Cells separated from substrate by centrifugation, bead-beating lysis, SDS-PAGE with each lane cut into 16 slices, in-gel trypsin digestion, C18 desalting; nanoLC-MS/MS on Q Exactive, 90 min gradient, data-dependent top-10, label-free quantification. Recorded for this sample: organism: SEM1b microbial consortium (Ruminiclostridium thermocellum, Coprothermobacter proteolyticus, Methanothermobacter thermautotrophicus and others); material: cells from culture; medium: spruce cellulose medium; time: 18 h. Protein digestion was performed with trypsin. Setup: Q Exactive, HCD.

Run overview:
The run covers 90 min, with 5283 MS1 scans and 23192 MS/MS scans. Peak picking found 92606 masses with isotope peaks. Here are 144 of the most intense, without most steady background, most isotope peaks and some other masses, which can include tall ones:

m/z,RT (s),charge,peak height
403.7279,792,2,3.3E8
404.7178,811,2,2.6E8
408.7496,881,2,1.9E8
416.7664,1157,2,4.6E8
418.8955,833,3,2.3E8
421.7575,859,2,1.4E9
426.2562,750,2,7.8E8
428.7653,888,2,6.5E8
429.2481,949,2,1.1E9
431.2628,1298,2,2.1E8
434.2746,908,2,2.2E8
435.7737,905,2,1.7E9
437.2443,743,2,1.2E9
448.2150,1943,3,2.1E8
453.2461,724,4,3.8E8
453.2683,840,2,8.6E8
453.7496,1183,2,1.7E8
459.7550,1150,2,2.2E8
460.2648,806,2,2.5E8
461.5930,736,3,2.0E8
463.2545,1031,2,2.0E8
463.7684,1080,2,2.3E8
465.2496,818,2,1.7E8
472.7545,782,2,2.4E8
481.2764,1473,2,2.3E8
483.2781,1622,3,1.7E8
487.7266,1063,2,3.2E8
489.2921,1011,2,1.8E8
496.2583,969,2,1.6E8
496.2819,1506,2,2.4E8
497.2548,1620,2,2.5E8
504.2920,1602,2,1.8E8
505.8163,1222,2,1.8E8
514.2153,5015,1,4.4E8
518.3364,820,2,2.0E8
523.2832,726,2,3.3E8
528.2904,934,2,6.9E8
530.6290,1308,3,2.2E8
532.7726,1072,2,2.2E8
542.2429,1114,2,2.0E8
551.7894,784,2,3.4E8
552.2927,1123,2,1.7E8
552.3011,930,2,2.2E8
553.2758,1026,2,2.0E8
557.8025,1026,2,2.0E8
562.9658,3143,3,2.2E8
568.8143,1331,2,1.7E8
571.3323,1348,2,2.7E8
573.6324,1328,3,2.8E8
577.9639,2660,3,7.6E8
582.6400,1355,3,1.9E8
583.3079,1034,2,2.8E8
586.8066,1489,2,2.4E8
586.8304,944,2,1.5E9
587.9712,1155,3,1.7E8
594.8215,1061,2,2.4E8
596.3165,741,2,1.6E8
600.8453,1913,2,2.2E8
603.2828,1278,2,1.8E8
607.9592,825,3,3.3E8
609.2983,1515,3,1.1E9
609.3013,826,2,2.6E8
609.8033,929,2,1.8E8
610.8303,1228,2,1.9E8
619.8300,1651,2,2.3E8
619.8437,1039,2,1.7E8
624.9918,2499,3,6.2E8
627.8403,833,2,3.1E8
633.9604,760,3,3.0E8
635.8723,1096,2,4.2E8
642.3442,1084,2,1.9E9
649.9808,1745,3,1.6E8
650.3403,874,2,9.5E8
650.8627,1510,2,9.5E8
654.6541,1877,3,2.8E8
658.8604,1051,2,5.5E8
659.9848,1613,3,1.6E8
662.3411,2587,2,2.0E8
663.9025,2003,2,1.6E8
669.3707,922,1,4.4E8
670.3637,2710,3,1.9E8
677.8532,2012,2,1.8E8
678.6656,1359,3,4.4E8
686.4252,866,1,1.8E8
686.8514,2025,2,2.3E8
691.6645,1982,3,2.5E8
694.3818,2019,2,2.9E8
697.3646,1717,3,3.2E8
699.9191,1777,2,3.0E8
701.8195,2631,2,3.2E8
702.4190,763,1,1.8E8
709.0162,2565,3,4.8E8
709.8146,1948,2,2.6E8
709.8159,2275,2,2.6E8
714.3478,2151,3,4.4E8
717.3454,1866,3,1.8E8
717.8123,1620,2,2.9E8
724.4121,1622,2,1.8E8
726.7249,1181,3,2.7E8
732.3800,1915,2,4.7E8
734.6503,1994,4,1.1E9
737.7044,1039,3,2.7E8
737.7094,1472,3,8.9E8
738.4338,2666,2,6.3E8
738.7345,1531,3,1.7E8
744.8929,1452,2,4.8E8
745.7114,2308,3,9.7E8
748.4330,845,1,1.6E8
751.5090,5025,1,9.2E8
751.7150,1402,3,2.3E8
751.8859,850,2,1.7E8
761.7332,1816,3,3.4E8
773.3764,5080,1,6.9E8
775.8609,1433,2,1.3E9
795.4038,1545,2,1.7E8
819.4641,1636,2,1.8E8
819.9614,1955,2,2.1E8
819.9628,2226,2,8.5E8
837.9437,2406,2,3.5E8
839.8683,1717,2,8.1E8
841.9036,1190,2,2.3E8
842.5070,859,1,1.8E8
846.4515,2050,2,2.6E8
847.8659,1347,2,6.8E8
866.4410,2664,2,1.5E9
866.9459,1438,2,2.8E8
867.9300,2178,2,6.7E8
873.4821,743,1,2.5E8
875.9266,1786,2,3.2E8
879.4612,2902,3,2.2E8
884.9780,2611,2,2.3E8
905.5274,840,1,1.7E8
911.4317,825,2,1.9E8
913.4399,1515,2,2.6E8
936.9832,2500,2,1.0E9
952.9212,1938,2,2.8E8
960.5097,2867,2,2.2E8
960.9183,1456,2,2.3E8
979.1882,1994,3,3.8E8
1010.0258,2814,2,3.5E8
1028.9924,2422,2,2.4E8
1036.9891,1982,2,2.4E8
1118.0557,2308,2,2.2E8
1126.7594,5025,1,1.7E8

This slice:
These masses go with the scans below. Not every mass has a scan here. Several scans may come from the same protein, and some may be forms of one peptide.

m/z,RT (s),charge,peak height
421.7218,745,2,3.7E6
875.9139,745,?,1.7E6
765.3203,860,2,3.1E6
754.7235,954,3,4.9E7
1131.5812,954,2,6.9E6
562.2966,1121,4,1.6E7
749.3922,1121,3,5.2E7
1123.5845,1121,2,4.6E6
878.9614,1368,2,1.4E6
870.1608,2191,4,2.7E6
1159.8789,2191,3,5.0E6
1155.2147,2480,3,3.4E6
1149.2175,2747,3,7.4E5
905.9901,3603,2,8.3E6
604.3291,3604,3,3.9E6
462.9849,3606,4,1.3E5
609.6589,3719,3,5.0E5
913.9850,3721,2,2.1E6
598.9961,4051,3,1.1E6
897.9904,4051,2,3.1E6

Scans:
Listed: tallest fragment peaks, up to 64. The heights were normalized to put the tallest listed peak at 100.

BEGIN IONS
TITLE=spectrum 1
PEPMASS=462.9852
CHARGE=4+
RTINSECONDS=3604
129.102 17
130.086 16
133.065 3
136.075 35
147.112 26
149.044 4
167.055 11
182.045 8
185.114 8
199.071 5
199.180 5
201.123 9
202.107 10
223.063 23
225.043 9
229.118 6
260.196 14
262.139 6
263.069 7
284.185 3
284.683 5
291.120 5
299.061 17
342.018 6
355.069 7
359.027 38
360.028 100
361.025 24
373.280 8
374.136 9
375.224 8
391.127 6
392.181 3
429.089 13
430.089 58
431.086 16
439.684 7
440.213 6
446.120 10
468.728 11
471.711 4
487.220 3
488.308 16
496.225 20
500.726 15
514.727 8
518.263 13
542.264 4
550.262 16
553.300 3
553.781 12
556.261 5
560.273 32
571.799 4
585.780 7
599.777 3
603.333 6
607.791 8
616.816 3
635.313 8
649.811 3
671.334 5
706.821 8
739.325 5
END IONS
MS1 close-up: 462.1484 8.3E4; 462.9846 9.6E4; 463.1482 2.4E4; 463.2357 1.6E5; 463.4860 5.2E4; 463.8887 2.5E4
Interpreted peaks: 136.08 immonium Y, 560.27 y9++, 147.11 y1, 129.10 y1-H2O, 130.09 y1-NH3, 260.20 y2, 373.28 y3, 263.07 b2, 440.21 b5-CH4SO, 391.13 b4, 199.07 b2-CH4SO, 616.82 y10++, 553.30 b6-CH4SO
First choice: DM[Oxidation]AGLLLPYVAYDLIK plus a potassium ion in place of a proton (+37.956 Da), site not determined
Posterior probability: 40%
Next best: something else, probability 60%
From: Conserved carboxylase region (Cthe_0701, A3DDA7, Acetivibrio thermocellus), if the peptide is right

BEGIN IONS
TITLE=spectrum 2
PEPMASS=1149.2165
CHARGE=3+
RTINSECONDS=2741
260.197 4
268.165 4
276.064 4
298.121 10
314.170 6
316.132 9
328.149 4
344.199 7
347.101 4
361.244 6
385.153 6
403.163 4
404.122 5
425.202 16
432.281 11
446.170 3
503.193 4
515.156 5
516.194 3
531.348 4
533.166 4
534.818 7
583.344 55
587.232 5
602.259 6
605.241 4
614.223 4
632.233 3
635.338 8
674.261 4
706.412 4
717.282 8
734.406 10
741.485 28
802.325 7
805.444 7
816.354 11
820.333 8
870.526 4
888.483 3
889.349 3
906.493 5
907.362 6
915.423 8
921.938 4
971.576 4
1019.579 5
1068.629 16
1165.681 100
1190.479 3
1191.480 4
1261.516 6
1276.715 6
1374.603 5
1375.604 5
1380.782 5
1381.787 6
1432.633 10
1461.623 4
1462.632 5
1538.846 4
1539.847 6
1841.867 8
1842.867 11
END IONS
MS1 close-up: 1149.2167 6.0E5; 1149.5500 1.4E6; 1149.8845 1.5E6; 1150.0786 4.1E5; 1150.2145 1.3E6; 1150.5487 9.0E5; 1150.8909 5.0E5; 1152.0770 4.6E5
Interpreted peaks: 1165.68 y11, 583.34 y11++, 741.49 y7, 1068.63 y10, 425.20 int PPTE, 432.28 y4, 816.35 b8, 298.12 int SPM-H2O, 316.13 int SPM, 717.28 b7, 915.42 b9, 635.34 int PPTEPL, 534.82 y10++, 1539.85 y15 isotope, 361.24 y3, 1276.72 y12-NH3, 602.26 b6, 1261.52 b12, 314.17 b3, 1381.79 y13 isotope, 404.12 int AGC[Carbamidomethyl]D, 1375.60 b13 isotope, 1374.60 b13, 1462.63 b14 isotope, 1380.78 y13, 1538.85 y15, 971.58 y9, 531.35 y5, 403.16 int SPMS, 347.10 int DC[Carbamidomethyl]A, 276.06 int C[Carbamidomethyl]D, 870.53 y8, 260.20 y2, 1461.62 b14, 605.24 int PMSMGT, 1191.48 b11 isotope, 328.15 int PTE, 1190.48 b11, 446.17 int VDC[Carbamidomethyl]A
First choice: AIEAGC[Carbamidomethyl]DVVDC[Carbamidomethyl]AISPMSMGTSQPPTEPLVATLK
Posterior probability: 99%
From: Conserved carboxylase region (Cthe_0701, A3DDA7, Acetivibrio thermocellus)

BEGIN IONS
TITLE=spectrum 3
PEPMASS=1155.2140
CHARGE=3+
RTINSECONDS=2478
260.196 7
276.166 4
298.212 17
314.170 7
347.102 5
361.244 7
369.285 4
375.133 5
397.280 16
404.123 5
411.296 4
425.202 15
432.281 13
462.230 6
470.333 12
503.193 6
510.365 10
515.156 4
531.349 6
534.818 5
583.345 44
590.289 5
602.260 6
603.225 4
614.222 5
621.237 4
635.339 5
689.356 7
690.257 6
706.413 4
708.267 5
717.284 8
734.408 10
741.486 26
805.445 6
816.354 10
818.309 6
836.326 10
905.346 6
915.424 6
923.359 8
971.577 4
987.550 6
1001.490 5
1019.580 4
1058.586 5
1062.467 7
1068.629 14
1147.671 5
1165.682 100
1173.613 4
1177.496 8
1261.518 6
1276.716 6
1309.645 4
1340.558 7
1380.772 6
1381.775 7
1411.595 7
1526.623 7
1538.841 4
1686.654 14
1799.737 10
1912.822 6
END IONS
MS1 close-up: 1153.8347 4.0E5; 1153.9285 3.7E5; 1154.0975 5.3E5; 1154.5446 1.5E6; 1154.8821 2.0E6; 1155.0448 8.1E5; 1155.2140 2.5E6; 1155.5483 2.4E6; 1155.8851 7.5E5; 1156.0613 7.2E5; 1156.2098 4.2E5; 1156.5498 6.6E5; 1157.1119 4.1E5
Interpreted peaks: 1165.68 y11, 583.35 y11++, 741.49 y7, 425.20 int PPTE, 1068.63 y10, 432.28 y4, 816.35 b8, 717.28 b7, 314.17 b3, 260.20 y2, 361.24 y3, 1381.78 y13 isotope, 1380.77 y13, 915.42 b9, 1276.72 y12-NH3, 1261.52 b12, 531.35 y5, 602.26 b6, 534.82 y10++, 404.12 int AGC[Carbamidomethyl]D, 1147.67 y11-H2O, 375.13 int C[Carbamidomethyl]DV, 347.10 int DC[Carbamidomethyl]A, 635.34 int PPTEPL, 1538.84 y15, 621.24 int PMSM[Oxidation]GT, 971.58 y9
First choice: AIEAGC[Carbamidomethyl]DVVDC[Carbamidomethyl]AISPMSM[Oxidation]GTSQPPTEPLVATLK as its M+2 isotope
Posterior probability: 50%
Next best: AIEAGC[Carbamidomethyl]DVVDC[Carbamidomethyl]AISPM[Oxidation]SMGTSQPPTEPLVATLK as its M+2 isotope, probability 45%
The site of the modification is ambiguous.
From: Conserved carboxylase region (Cthe_0701, A3DDA7, Acetivibrio thermocellus)

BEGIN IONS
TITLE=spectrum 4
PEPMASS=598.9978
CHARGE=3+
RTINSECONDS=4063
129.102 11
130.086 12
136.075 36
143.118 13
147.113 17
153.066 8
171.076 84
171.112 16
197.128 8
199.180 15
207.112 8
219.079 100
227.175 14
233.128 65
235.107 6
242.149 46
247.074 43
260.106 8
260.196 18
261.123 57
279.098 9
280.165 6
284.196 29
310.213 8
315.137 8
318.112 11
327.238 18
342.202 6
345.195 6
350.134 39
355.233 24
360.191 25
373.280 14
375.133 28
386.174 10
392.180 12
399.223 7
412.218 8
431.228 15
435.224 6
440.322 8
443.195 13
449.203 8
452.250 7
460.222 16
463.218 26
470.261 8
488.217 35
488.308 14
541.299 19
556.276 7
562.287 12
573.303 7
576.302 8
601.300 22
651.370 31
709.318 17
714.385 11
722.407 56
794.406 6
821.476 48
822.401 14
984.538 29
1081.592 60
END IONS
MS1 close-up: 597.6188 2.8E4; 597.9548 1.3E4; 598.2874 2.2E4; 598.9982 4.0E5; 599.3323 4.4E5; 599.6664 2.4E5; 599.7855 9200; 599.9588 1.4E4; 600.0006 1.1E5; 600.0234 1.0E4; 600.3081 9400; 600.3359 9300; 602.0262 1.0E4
Interpreted peaks: 219.08 a2, 233.13 int PY-CO, 1081.59 y9, 261.12 int PY, 722.41 y6, 821.48 y7, 242.15 int AGL, 247.07 b2, 350.13 int AYD, 136.08 immonium Y, 488.22 b5, 651.37 y5, 984.54 y8, 284.20 int GLL, 375.13 b4, 463.22 int AYDL, 360.19 int PYV, 355.23 int AGLL, 601.30 b6, 541.30 y9++, 260.20 y2, 147.11 y1, 709.32 int PYVAYD, 171.11 int GL, 460.22 a5, 199.18 int LL-CO, 431.23 int PYVA, 488.31 y4, 373.28 y3, 227.18 int LL, 143.12 int GL-CO, 392.18 int YDL, 130.09 y1-NH3, 318.11 b3, 129.10 y1-H2O, 714.39 b7, 279.10 int YD, 260.11 int MAG, 207.11 int AY-CO, 449.20 int VAYD, 573.30 a6, 235.11 int AY, 342.20 int DLI
First choice: DMAGLLLPYVAYDLIK
Posterior probability: 99%
From: Conserved carboxylase region (Cthe_0701, A3DDA7, Acetivibrio thermocellus)

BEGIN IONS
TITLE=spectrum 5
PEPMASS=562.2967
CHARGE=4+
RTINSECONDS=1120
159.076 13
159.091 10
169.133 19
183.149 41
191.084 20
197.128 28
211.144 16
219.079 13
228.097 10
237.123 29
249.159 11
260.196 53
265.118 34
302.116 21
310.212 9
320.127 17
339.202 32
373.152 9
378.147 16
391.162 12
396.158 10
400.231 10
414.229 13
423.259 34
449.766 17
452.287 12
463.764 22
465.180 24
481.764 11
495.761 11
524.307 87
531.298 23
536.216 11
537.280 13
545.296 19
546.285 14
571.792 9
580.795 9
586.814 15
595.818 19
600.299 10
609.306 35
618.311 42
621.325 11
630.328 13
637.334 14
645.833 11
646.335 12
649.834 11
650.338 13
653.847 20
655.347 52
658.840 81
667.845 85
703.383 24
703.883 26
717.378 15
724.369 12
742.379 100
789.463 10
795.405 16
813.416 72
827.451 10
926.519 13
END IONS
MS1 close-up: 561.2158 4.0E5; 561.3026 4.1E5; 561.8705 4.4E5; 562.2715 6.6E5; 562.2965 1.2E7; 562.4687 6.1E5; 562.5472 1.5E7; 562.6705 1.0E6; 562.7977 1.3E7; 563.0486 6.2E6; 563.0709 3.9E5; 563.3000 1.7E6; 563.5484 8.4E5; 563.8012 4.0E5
Interpreted peaks: 742.38 y6, 524.31 y4, 667.85 b12++, 658.84 b12-H2O++, 813.42 y7, 260.20 y2, 655.35 y5, 183.15 int PI-CO, 423.26 y3, 265.12 int YT, 339.20 int PIQ, 237.12 int YT-CO, 197.13 b2, 463.76 b8++, 302.12 int SMT-H2O, 191.08 int SM-CO, 169.13 a2, 595.82 b10++, 545.30 b9++, 320.13 int SMT, 211.14 int PI, 378.15 int MTY-H2O, 795.41 y7-H2O, 717.38 b13++, 586.81 b10-H2O++, 637.33 y5-H2O, 926.52 b8, 219.08 int SM, 630.33 b11-H2O++, 159.08 int AS, 724.37 y6-H2O, 452.29 int PIQL, 391.16 int ASMT, 396.16 int MTY, 789.46 b7, 310.21 b3
First choice: VPIQLHTHYTSGVASMTYLK
Posterior probability: 99%
From: Conserved carboxylase region (Cthe_0701, A3DDA7, Acetivibrio thermocellus)

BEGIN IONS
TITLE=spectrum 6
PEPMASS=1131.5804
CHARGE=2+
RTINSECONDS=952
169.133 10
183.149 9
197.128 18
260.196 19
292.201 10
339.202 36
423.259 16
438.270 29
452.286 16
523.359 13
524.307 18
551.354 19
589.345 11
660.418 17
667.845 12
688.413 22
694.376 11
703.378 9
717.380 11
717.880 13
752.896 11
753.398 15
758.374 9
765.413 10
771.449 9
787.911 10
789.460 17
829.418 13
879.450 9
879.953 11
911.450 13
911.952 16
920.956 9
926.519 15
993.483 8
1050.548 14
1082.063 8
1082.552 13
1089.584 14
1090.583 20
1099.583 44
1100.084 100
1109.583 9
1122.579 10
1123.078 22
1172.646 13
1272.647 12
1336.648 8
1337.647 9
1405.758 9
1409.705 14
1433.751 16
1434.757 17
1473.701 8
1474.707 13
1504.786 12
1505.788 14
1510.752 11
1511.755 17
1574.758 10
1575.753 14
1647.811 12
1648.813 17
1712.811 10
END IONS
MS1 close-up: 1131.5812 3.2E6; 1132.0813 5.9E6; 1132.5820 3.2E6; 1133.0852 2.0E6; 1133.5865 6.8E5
Relative to scan 5, the neutral mass is about 15.99 Da heavier. Recurring here: scan 5's b2, b7, b8, b12++, b13++, y2, y3 and y4. Shifted by that mass: scan 5's y6 to 758.37, y7 to 829.42.
Interpreted peaks: 1100.08 precursor-CH4SO++ isotope, 1099.58 precursor-CH4SO++, 339.20 int PIQ, 438.27 b4, 688.41 b6, 1123.08 precursor-NH3++, 260.20 y2, 551.35 b5, 524.31 y4, 197.13 b2, 789.46 b7, 1648.81 y15-CH4SO isotope, 1434.76 b13 isotope, 660.42 a6, 1511.76 y14-CH4SO isotope, 1433.75 b13, 423.26 y3, 452.29 int PIQL, 753.40 b14++ isotope, 926.52 b8, 1089.58 b9, 1505.79 b14 isotope, 1409.71 y13-CH4SO, 1575.75 y14 isotope, 829.42 y7, 1474.71 y13 isotope, 523.36 a5, 911.45 y8-NH3, 717.88 b13++ isotope, 667.85 b12++, 1272.65 y12-CH4SO, 1647.81 y15-CH4SO, 1504.79 b14, 752.90 b14++, 589.35 int PIQLH, 717.38 b13++, 694.38 y6-CH4SO, 1510.75 y14-CH4SO, 169.13 a2, 765.41 y7-CH4SO, 1122.58 precursor-H2O++, 292.20 b3-H2O, 1574.76 y14, 1109.58 y11-CH4SO, 758.37 y6, 771.45 b7-H2O, 1405.76 a13, 1337.65 y12 isotope, 1473.70 y13, 1336.65 y12
First choice: VPIQLHTHYTSGVASM[Oxidation]TYLK
Posterior probability: 99%
From: Conserved carboxylase region (Cthe_0701, A3DDA7, Acetivibrio thermocellus)

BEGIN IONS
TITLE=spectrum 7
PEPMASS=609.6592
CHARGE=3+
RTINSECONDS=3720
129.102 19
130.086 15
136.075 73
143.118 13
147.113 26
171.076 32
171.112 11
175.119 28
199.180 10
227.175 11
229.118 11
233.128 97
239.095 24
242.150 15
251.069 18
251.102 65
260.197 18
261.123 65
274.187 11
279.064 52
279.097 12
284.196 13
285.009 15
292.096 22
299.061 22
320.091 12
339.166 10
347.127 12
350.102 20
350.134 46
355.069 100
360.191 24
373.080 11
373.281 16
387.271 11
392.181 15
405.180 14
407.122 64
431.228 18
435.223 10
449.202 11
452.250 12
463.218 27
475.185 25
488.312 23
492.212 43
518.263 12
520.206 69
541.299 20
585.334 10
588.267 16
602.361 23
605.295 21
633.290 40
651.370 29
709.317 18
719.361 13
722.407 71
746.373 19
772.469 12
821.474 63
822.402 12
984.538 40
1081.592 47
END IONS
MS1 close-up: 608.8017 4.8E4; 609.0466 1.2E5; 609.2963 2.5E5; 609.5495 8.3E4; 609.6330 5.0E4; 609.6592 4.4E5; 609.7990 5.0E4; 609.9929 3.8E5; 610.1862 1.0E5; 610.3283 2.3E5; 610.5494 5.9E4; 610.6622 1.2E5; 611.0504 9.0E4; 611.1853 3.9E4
Against scan 4, the neutral mass is about 31.98 Da heavier. Recurring here: scan 4's y3, y4, y5, y6, y7, y8, y9 and y9++. Moved by the same mass: that scan's b2 to 279.06, b3 to 350.10, b4 to 407.12, b5 to 520.21, b6 to 633.29.
Interpreted peaks: 233.13 int PY-CO, 136.08 immonium Y, 722.41 y6, 520.21 b5, 261.12 int PY, 251.10 int YD-CO, 407.12 b4, 821.47 y7, 279.06 b2, 1081.59 y9, 350.13 int AYD, 492.21 a5, 984.54 y8, 633.29 b6, 651.37 y5, 463.22 int AYDL, 147.11 y1, 360.19 int PYV, 488.31 y4, 292.10 int M[Dioxidation]AG, 605.30 a6, 350.10 b3, 541.30 y9++, 746.37 b7, 129.10 y1-H2O, 709.32 int PYVAYD, 260.20 y2, 251.07 a2, 431.23 int PYVA, 373.28 y3, 130.09 y1-NH3, 242.15 int AGL, 392.18 int YDL, 405.18 int M[Dioxidation]AGL, 143.12 int GL-CO, 284.20 int GLL, 279.10 int YD, 229.12 int DL, 449.20 int VAYD, 171.11 int GL, 227.18 int LL, 199.18 int LL-CO
First choice: DM[Dioxidation]AGLLLPYVAYDLIK
Posterior probability: 85%
Next best: something else, probability 15%
From: Conserved carboxylase region (Cthe_0701, A3DDA7, Acetivibrio thermocellus)

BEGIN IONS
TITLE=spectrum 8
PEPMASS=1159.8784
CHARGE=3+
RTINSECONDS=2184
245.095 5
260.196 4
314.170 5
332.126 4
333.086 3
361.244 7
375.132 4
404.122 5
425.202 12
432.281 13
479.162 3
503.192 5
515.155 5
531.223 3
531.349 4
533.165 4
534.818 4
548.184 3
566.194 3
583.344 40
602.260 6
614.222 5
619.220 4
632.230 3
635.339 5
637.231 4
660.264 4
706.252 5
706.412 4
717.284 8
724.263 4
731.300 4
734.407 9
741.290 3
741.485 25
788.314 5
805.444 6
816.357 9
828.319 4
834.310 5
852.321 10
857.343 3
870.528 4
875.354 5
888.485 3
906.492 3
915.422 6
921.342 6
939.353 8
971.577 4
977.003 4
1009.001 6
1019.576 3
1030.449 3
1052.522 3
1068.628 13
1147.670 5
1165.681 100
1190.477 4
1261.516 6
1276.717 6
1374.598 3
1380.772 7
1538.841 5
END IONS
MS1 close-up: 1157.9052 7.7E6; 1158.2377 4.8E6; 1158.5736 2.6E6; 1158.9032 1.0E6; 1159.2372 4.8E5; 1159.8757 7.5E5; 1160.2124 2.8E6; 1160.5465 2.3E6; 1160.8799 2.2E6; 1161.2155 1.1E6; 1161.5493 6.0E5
Relative to scan 2, the neutral mass is about 31.99 Da heavier. Recurring here: that scan's y8, y9, y10, y10++, y11, y11++, y13 and y15.
Interpreted peaks: 1165.68 y11, 583.34 y11++, 741.49 y7, 1068.63 y10, 432.28 y4, 425.20 int PPTE, 816.36 b8, 717.28 b7, 1380.77 y13, 361.24 y3, 915.42 b9, 1009.00 y19++, 602.26 b6, 1261.52 b12, 1276.72 y12-NH3, 314.17 b3, 1147.67 y11-H2O, 245.10 int PM[Oxidation], 1538.84 y15, 635.34 int PPTEPL, 404.12 int AGC[Carbamidomethyl]D, 332.13 int SPM[Oxidation], 531.35 y5, 534.82 y10++, 977.00 y19-CH4SO++, 637.23 int PM[Oxidation]SM[Oxidation]GT, 260.20 y2, 375.13 int C[Carbamidomethyl]DV, 971.58 y9, 870.53 y8, 1190.48 b11, 479.16 int PM[Oxidation]SM[Oxidation], 1374.60 b13, 333.09 int GC[Carbamidomethyl]D, 1052.52 y20++, 1030.45 b10
First choice: AIEAGC[Carbamidomethyl]DVVDC[Carbamidomethyl]AISPM[Oxidation]SM[Oxidation]GTSQPPTEPLVATLK
Posterior probability: 99%
From: Conserved carboxylase region (Cthe_0701, A3DDA7, Acetivibrio thermocellus)

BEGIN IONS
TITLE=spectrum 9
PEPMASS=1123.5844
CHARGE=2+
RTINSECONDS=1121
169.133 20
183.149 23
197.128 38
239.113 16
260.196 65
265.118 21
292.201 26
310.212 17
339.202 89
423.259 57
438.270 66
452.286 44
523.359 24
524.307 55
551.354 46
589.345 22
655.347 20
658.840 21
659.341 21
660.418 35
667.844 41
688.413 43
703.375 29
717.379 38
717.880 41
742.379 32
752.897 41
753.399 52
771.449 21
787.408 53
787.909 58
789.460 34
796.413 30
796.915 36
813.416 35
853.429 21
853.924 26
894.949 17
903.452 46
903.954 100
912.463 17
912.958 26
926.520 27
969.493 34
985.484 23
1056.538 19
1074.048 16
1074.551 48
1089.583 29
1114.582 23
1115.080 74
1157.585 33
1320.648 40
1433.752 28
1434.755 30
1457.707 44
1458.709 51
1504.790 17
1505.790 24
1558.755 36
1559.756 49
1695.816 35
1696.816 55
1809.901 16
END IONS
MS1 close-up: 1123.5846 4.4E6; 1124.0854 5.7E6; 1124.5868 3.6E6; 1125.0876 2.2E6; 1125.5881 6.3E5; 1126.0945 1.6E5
Same neutral mass as scan 5, at another charge and at about the same time. The peaks in common include that scan's b12++, b13++, y2, y3, y4, y5, y6 and y7.
Interpreted peaks: 903.95 b17-H2O++ isotope, 339.20 int PIQ, 1115.08 precursor-NH3++, 438.27 b4, 260.20 y2, 787.91 b15-H2O++ isotope, 423.26 y3, 524.31 y4, 1696.82 y15 isotope, 787.41 b15-H2O++, 753.40 b14++ isotope, 1458.71 y13 isotope, 1559.76 y14 isotope, 903.45 b17-H2O++, 551.35 b5, 1457.71 y13, 452.29 int PIQL, 688.41 b6, 752.90 b14++, 717.88 b13++ isotope, 667.84 b12++, 1320.65 y12, 717.38 b13++, 197.13 b2, 796.92 b15++ isotope, 1558.76 y14, 1695.82 y15, 813.42 y7, 660.42 a6, 789.46 b7, 1157.59 y11, 742.38 y6, 796.41 b15++, 1434.76 b13 isotope, 1089.58 b9, 1433.75 b13, 926.52 b8, 292.20 b3-H2O, 912.96 b17++ isotope, 523.36 a5, 1505.79 b14 isotope, 985.48 b18-NH3++, 1114.58 precursor-H2O++, 589.35 int PIQLH, 265.12 int YT, 659.34 b12-H2O++ isotope, 658.84 b12-H2O++, 771.45 b7-H2O, 169.13 a2, 655.35 y5, 1056.54 y10, 1504.79 b14, 912.46 b17++, 310.21 b3, 239.11 int HT, 1074.05 y19++
First choice: VPIQLHTHYTSGVASMTYLK
Posterior probability: 99%
From: Conserved carboxylase region (Cthe_0701, A3DDA7, Acetivibrio thermocellus)

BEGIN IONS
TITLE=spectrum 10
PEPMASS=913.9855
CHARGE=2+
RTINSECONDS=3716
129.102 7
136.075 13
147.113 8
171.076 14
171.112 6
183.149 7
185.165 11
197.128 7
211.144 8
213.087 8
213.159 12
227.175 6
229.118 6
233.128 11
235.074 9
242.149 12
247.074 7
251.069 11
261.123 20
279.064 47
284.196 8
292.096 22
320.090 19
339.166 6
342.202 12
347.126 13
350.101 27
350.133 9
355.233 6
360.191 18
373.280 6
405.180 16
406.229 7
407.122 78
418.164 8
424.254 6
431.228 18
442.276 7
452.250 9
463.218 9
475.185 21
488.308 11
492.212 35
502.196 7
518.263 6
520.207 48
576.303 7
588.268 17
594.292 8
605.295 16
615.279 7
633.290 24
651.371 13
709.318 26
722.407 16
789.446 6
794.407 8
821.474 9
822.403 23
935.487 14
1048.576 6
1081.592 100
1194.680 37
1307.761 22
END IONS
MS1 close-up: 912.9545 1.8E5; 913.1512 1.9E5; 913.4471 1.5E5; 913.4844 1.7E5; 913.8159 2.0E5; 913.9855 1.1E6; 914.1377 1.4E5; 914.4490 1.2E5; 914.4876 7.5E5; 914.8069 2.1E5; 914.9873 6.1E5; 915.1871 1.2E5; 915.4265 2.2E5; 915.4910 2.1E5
Same neutral mass as scan 7, at another charge and at about the same time. Recurring here: that scan's b6, y1, y3, y4, y5, y6, y7 and y9.
Interpreted peaks: 1081.59 y9, 407.12 b4, 520.21 b5, 279.06 b2, 1194.68 y10, 492.21 a5, 350.10 b3, 709.32 int PYVAYD, 633.29 b6, 292.10 int M[Dioxidation]AG, 1307.76 y11, 261.12 int PY, 360.19 int PYV, 431.23 int PYVA, 722.41 y6, 605.30 a6, 405.18 int M[Dioxidation]AGL, 651.37 y5, 136.08 immonium Y, 242.15 int AGL, 342.20 int DLI, 251.07 a2, 233.13 int PY-CO, 488.31 y4, 463.22 int AYDL, 235.07 int M[Dioxidation]A, 350.13 int AYD, 821.47 y7, 147.11 y1, 594.29 int PYVAY, 284.20 int GLL, 211.14 int LP, 502.20 b5-H2O, 615.28 b6-H2O, 129.10 y1-H2O, 183.15 int LP-CO, 171.11 int GL, 373.28 y3, 355.23 int AGLL, 229.12 int DL, 227.18 int LL
First choice: DM[Dioxidation]AGLLLPYVAYDLIK
Posterior probability: 85%
Next best: something else, probability 15%
From: Conserved carboxylase region (Cthe_0701, A3DDA7, Acetivibrio thermocellus)

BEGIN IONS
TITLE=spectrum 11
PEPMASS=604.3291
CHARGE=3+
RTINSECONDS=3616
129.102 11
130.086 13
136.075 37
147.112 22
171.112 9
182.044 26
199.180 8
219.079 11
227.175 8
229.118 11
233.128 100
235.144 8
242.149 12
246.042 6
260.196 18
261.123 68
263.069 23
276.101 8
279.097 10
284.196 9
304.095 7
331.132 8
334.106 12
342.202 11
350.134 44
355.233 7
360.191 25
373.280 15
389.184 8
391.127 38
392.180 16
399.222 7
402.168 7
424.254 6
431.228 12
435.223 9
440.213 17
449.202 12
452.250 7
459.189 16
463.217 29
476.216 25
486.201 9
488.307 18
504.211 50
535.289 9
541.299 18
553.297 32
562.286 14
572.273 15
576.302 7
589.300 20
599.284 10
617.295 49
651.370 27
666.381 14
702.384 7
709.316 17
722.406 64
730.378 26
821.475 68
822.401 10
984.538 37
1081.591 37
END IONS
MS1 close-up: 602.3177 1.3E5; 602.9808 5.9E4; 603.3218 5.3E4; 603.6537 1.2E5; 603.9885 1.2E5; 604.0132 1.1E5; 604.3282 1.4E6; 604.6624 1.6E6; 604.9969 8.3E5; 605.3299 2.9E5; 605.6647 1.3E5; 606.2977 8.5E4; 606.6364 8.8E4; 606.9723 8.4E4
Relative to scan 4, this peptide measures about 15.99 Da heavier. Recurring here: scan 4's y3, y4, y5, y6, y7, y8, y9 and y9++. Moved by the same mass: that scan's b2 to 263.07, b3 to 334.11, b4 to 391.13, b5 to 504.21, b6 to 617.30.
Interpreted peaks: 233.13 int PY-CO, 821.48 y7, 261.12 int PY, 722.41 y6, 504.21 b5, 617.30 b6, 350.13 int AYD, 391.13 b4, 1081.59 y9, 984.54 y8, 136.08 immonium Y, 553.30 b6-CH4SO, 463.22 int AYDL, 651.37 y5, 730.38 b7, 476.22 a5, 360.19 int PYV, 263.07 b2, 147.11 y1, 589.30 a6, 541.30 y9++, 260.20 y2, 488.31 y4, 709.32 int PYVAYD, 440.21 b5-CH4SO, 392.18 int YDL, 373.28 y3, 666.38 b7-CH4SO, 130.09 y1-NH3, 431.23 int PYVA, 334.11 b3, 242.15 int AGL, 449.20 int VAYD, 129.10 y1-H2O, 219.08 int M[Oxidation]A, 342.20 int DLI, 229.12 int DL, 279.10 int YD, 599.28 b6-H2O, 486.20 b5-H2O, 171.11 int GL, 284.20 int GLL, 389.18 int M[Oxidation]AGL, 199.18 int LL-CO, 276.10 int M[Oxidation]AG, 227.18 int LL, 355.23 int AGLL, 702.38 a7
First choice: DM[Oxidation]AGLLLPYVAYDLIK
Posterior probability: 99%
From: Conserved carboxylase region (Cthe_0701, A3DDA7, Acetivibrio thermocellus)

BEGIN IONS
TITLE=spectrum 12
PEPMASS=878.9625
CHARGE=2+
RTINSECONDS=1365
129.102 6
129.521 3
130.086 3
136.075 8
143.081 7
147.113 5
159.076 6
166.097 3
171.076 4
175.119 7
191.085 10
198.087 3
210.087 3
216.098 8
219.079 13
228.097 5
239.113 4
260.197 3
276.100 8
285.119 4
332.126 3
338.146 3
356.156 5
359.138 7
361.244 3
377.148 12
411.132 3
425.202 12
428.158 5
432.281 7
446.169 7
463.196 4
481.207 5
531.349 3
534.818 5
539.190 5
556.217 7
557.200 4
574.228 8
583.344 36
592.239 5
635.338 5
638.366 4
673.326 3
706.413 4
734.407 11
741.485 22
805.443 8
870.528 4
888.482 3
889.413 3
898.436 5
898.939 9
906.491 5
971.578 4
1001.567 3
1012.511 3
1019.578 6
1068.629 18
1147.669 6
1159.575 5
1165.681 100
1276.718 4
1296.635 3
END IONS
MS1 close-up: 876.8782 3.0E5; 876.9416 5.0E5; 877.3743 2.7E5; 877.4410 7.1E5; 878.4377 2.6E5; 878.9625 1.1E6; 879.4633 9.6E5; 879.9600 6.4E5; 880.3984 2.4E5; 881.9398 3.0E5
Relative to scan 2, the neutral mass is about 1688.72 Da lighter. Recurring here: scan 2's y5, y7, y8, y9, y10, y10++, y11 and y11++.
Interpreted peaks: 1165.68 y11, 583.34 y11++, 741.49 y7, 1068.63 y10, 219.08 b2, 425.20 int PPTE, 377.15 b4, 191.09 a2, 574.23 b6-H2O, 216.10 int SQ, 276.10 b3, 432.28 y4, 359.14 b4-H2O, 446.17 b5-H2O, 159.08 int GT, 129.10 y1-H2O, 1147.67 y11-H2O, 534.82 y10++, 147.11 y1, 635.34 int PPTEPL, 592.24 b6, 1276.72 y12-NH3, 870.53 y8, 971.58 y9, 638.37 y12-H2O++, 531.35 y5, 361.24 y3, 260.20 y2, 198.09 int SQ-H2O, 130.09 y1-NH3
First choice: SMGTSQPPTEPLVATLK
Posterior probability: 99%
From: Conserved carboxylase region (Cthe_0701, A3DDA7, Acetivibrio thermocellus)

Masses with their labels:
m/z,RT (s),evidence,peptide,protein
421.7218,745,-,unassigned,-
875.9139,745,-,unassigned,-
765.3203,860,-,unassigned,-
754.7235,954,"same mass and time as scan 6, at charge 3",VPIQLHTHYTSGVASM[Oxidation]TYLK,Conserved carboxylase region (A3DDA7)
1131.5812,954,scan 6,VPIQLHTHYTSGVASM[Oxidation]TYLK,Conserved carboxylase region (A3DDA7)
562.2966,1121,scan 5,VPIQLHTHYTSGVASMTYLK,Conserved carboxylase region (A3DDA7)
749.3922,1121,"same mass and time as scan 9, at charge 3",VPIQLHTHYTSGVASMTYLK,Conserved carboxylase region (A3DDA7)
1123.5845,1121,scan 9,VPIQLHTHYTSGVASMTYLK,Conserved carboxylase region (A3DDA7)
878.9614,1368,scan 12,SMGTSQPPTEPLVATLK,Conserved carboxylase region (A3DDA7)
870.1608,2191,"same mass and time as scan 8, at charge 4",AIEAGC[Carbamidomethyl]DVVDC[Carbamidomethyl]AISPM[Oxidation]SM[Oxidation]GTSQPPTEPLVATLK,Conserved carboxylase region (A3DDA7)
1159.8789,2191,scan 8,AIEAGC[Carbamidomethyl]DVVDC[Carbamidomethyl]AISPM[Oxidation]SM[Oxidation]GTSQPPTEPLVATLK,Conserved carboxylase region (A3DDA7)
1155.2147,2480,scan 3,AIEAGC[Carbamidomethyl]DVVDC[Carbamidomethyl]AISPMSM[Oxidation]GTSQPPTEPLVATLK as its M+2 isotope (site uncertain),Conserved carboxylase region (A3DDA7)
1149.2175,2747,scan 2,AIEAGC[Carbamidomethyl]DVVDC[Carbamidomethyl]AISPMSMGTSQPPTEPLVATLK,Conserved carboxylase region (A3DDA7)
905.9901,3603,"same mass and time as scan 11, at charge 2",DM[Oxidation]AGLLLPYVAYDLIK,Conserved carboxylase region (A3DDA7)
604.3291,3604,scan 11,DM[Oxidation]AGLLLPYVAYDLIK,Conserved carboxylase region (A3DDA7)
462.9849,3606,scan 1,DM[Oxidation]AGLLLPYVAYDLIK + a potassium ion in place of a proton (+37.956 Da) (site open) (only a guess),"Conserved carboxylase region (A3DDA7), if the peptide is right"
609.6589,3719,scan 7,DM[Dioxidation]AGLLLPYVAYDLIK,Conserved carboxylase region (A3DDA7)
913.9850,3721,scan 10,DM[Dioxidation]AGLLLPYVAYDLIK,Conserved carboxylase region (A3DDA7)
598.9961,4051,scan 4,DMAGLLLPYVAYDLIK,Conserved carboxylase region (A3DDA7)
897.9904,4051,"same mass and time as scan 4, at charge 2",DMAGLLLPYVAYDLIK,Conserved carboxylase region (A3DDA7)

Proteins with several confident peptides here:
- Scans 2, 3, 4, 5, 6, 7, 8, 9, 10, 11 and 12: 4 peptides of Conserved carboxylase region (Cthe_0701, A3DDA7, Acetivibrio thermocellus). These scans cover residues 175-190 and 198-250 of its 465 residues. Scan 1 may belong here too.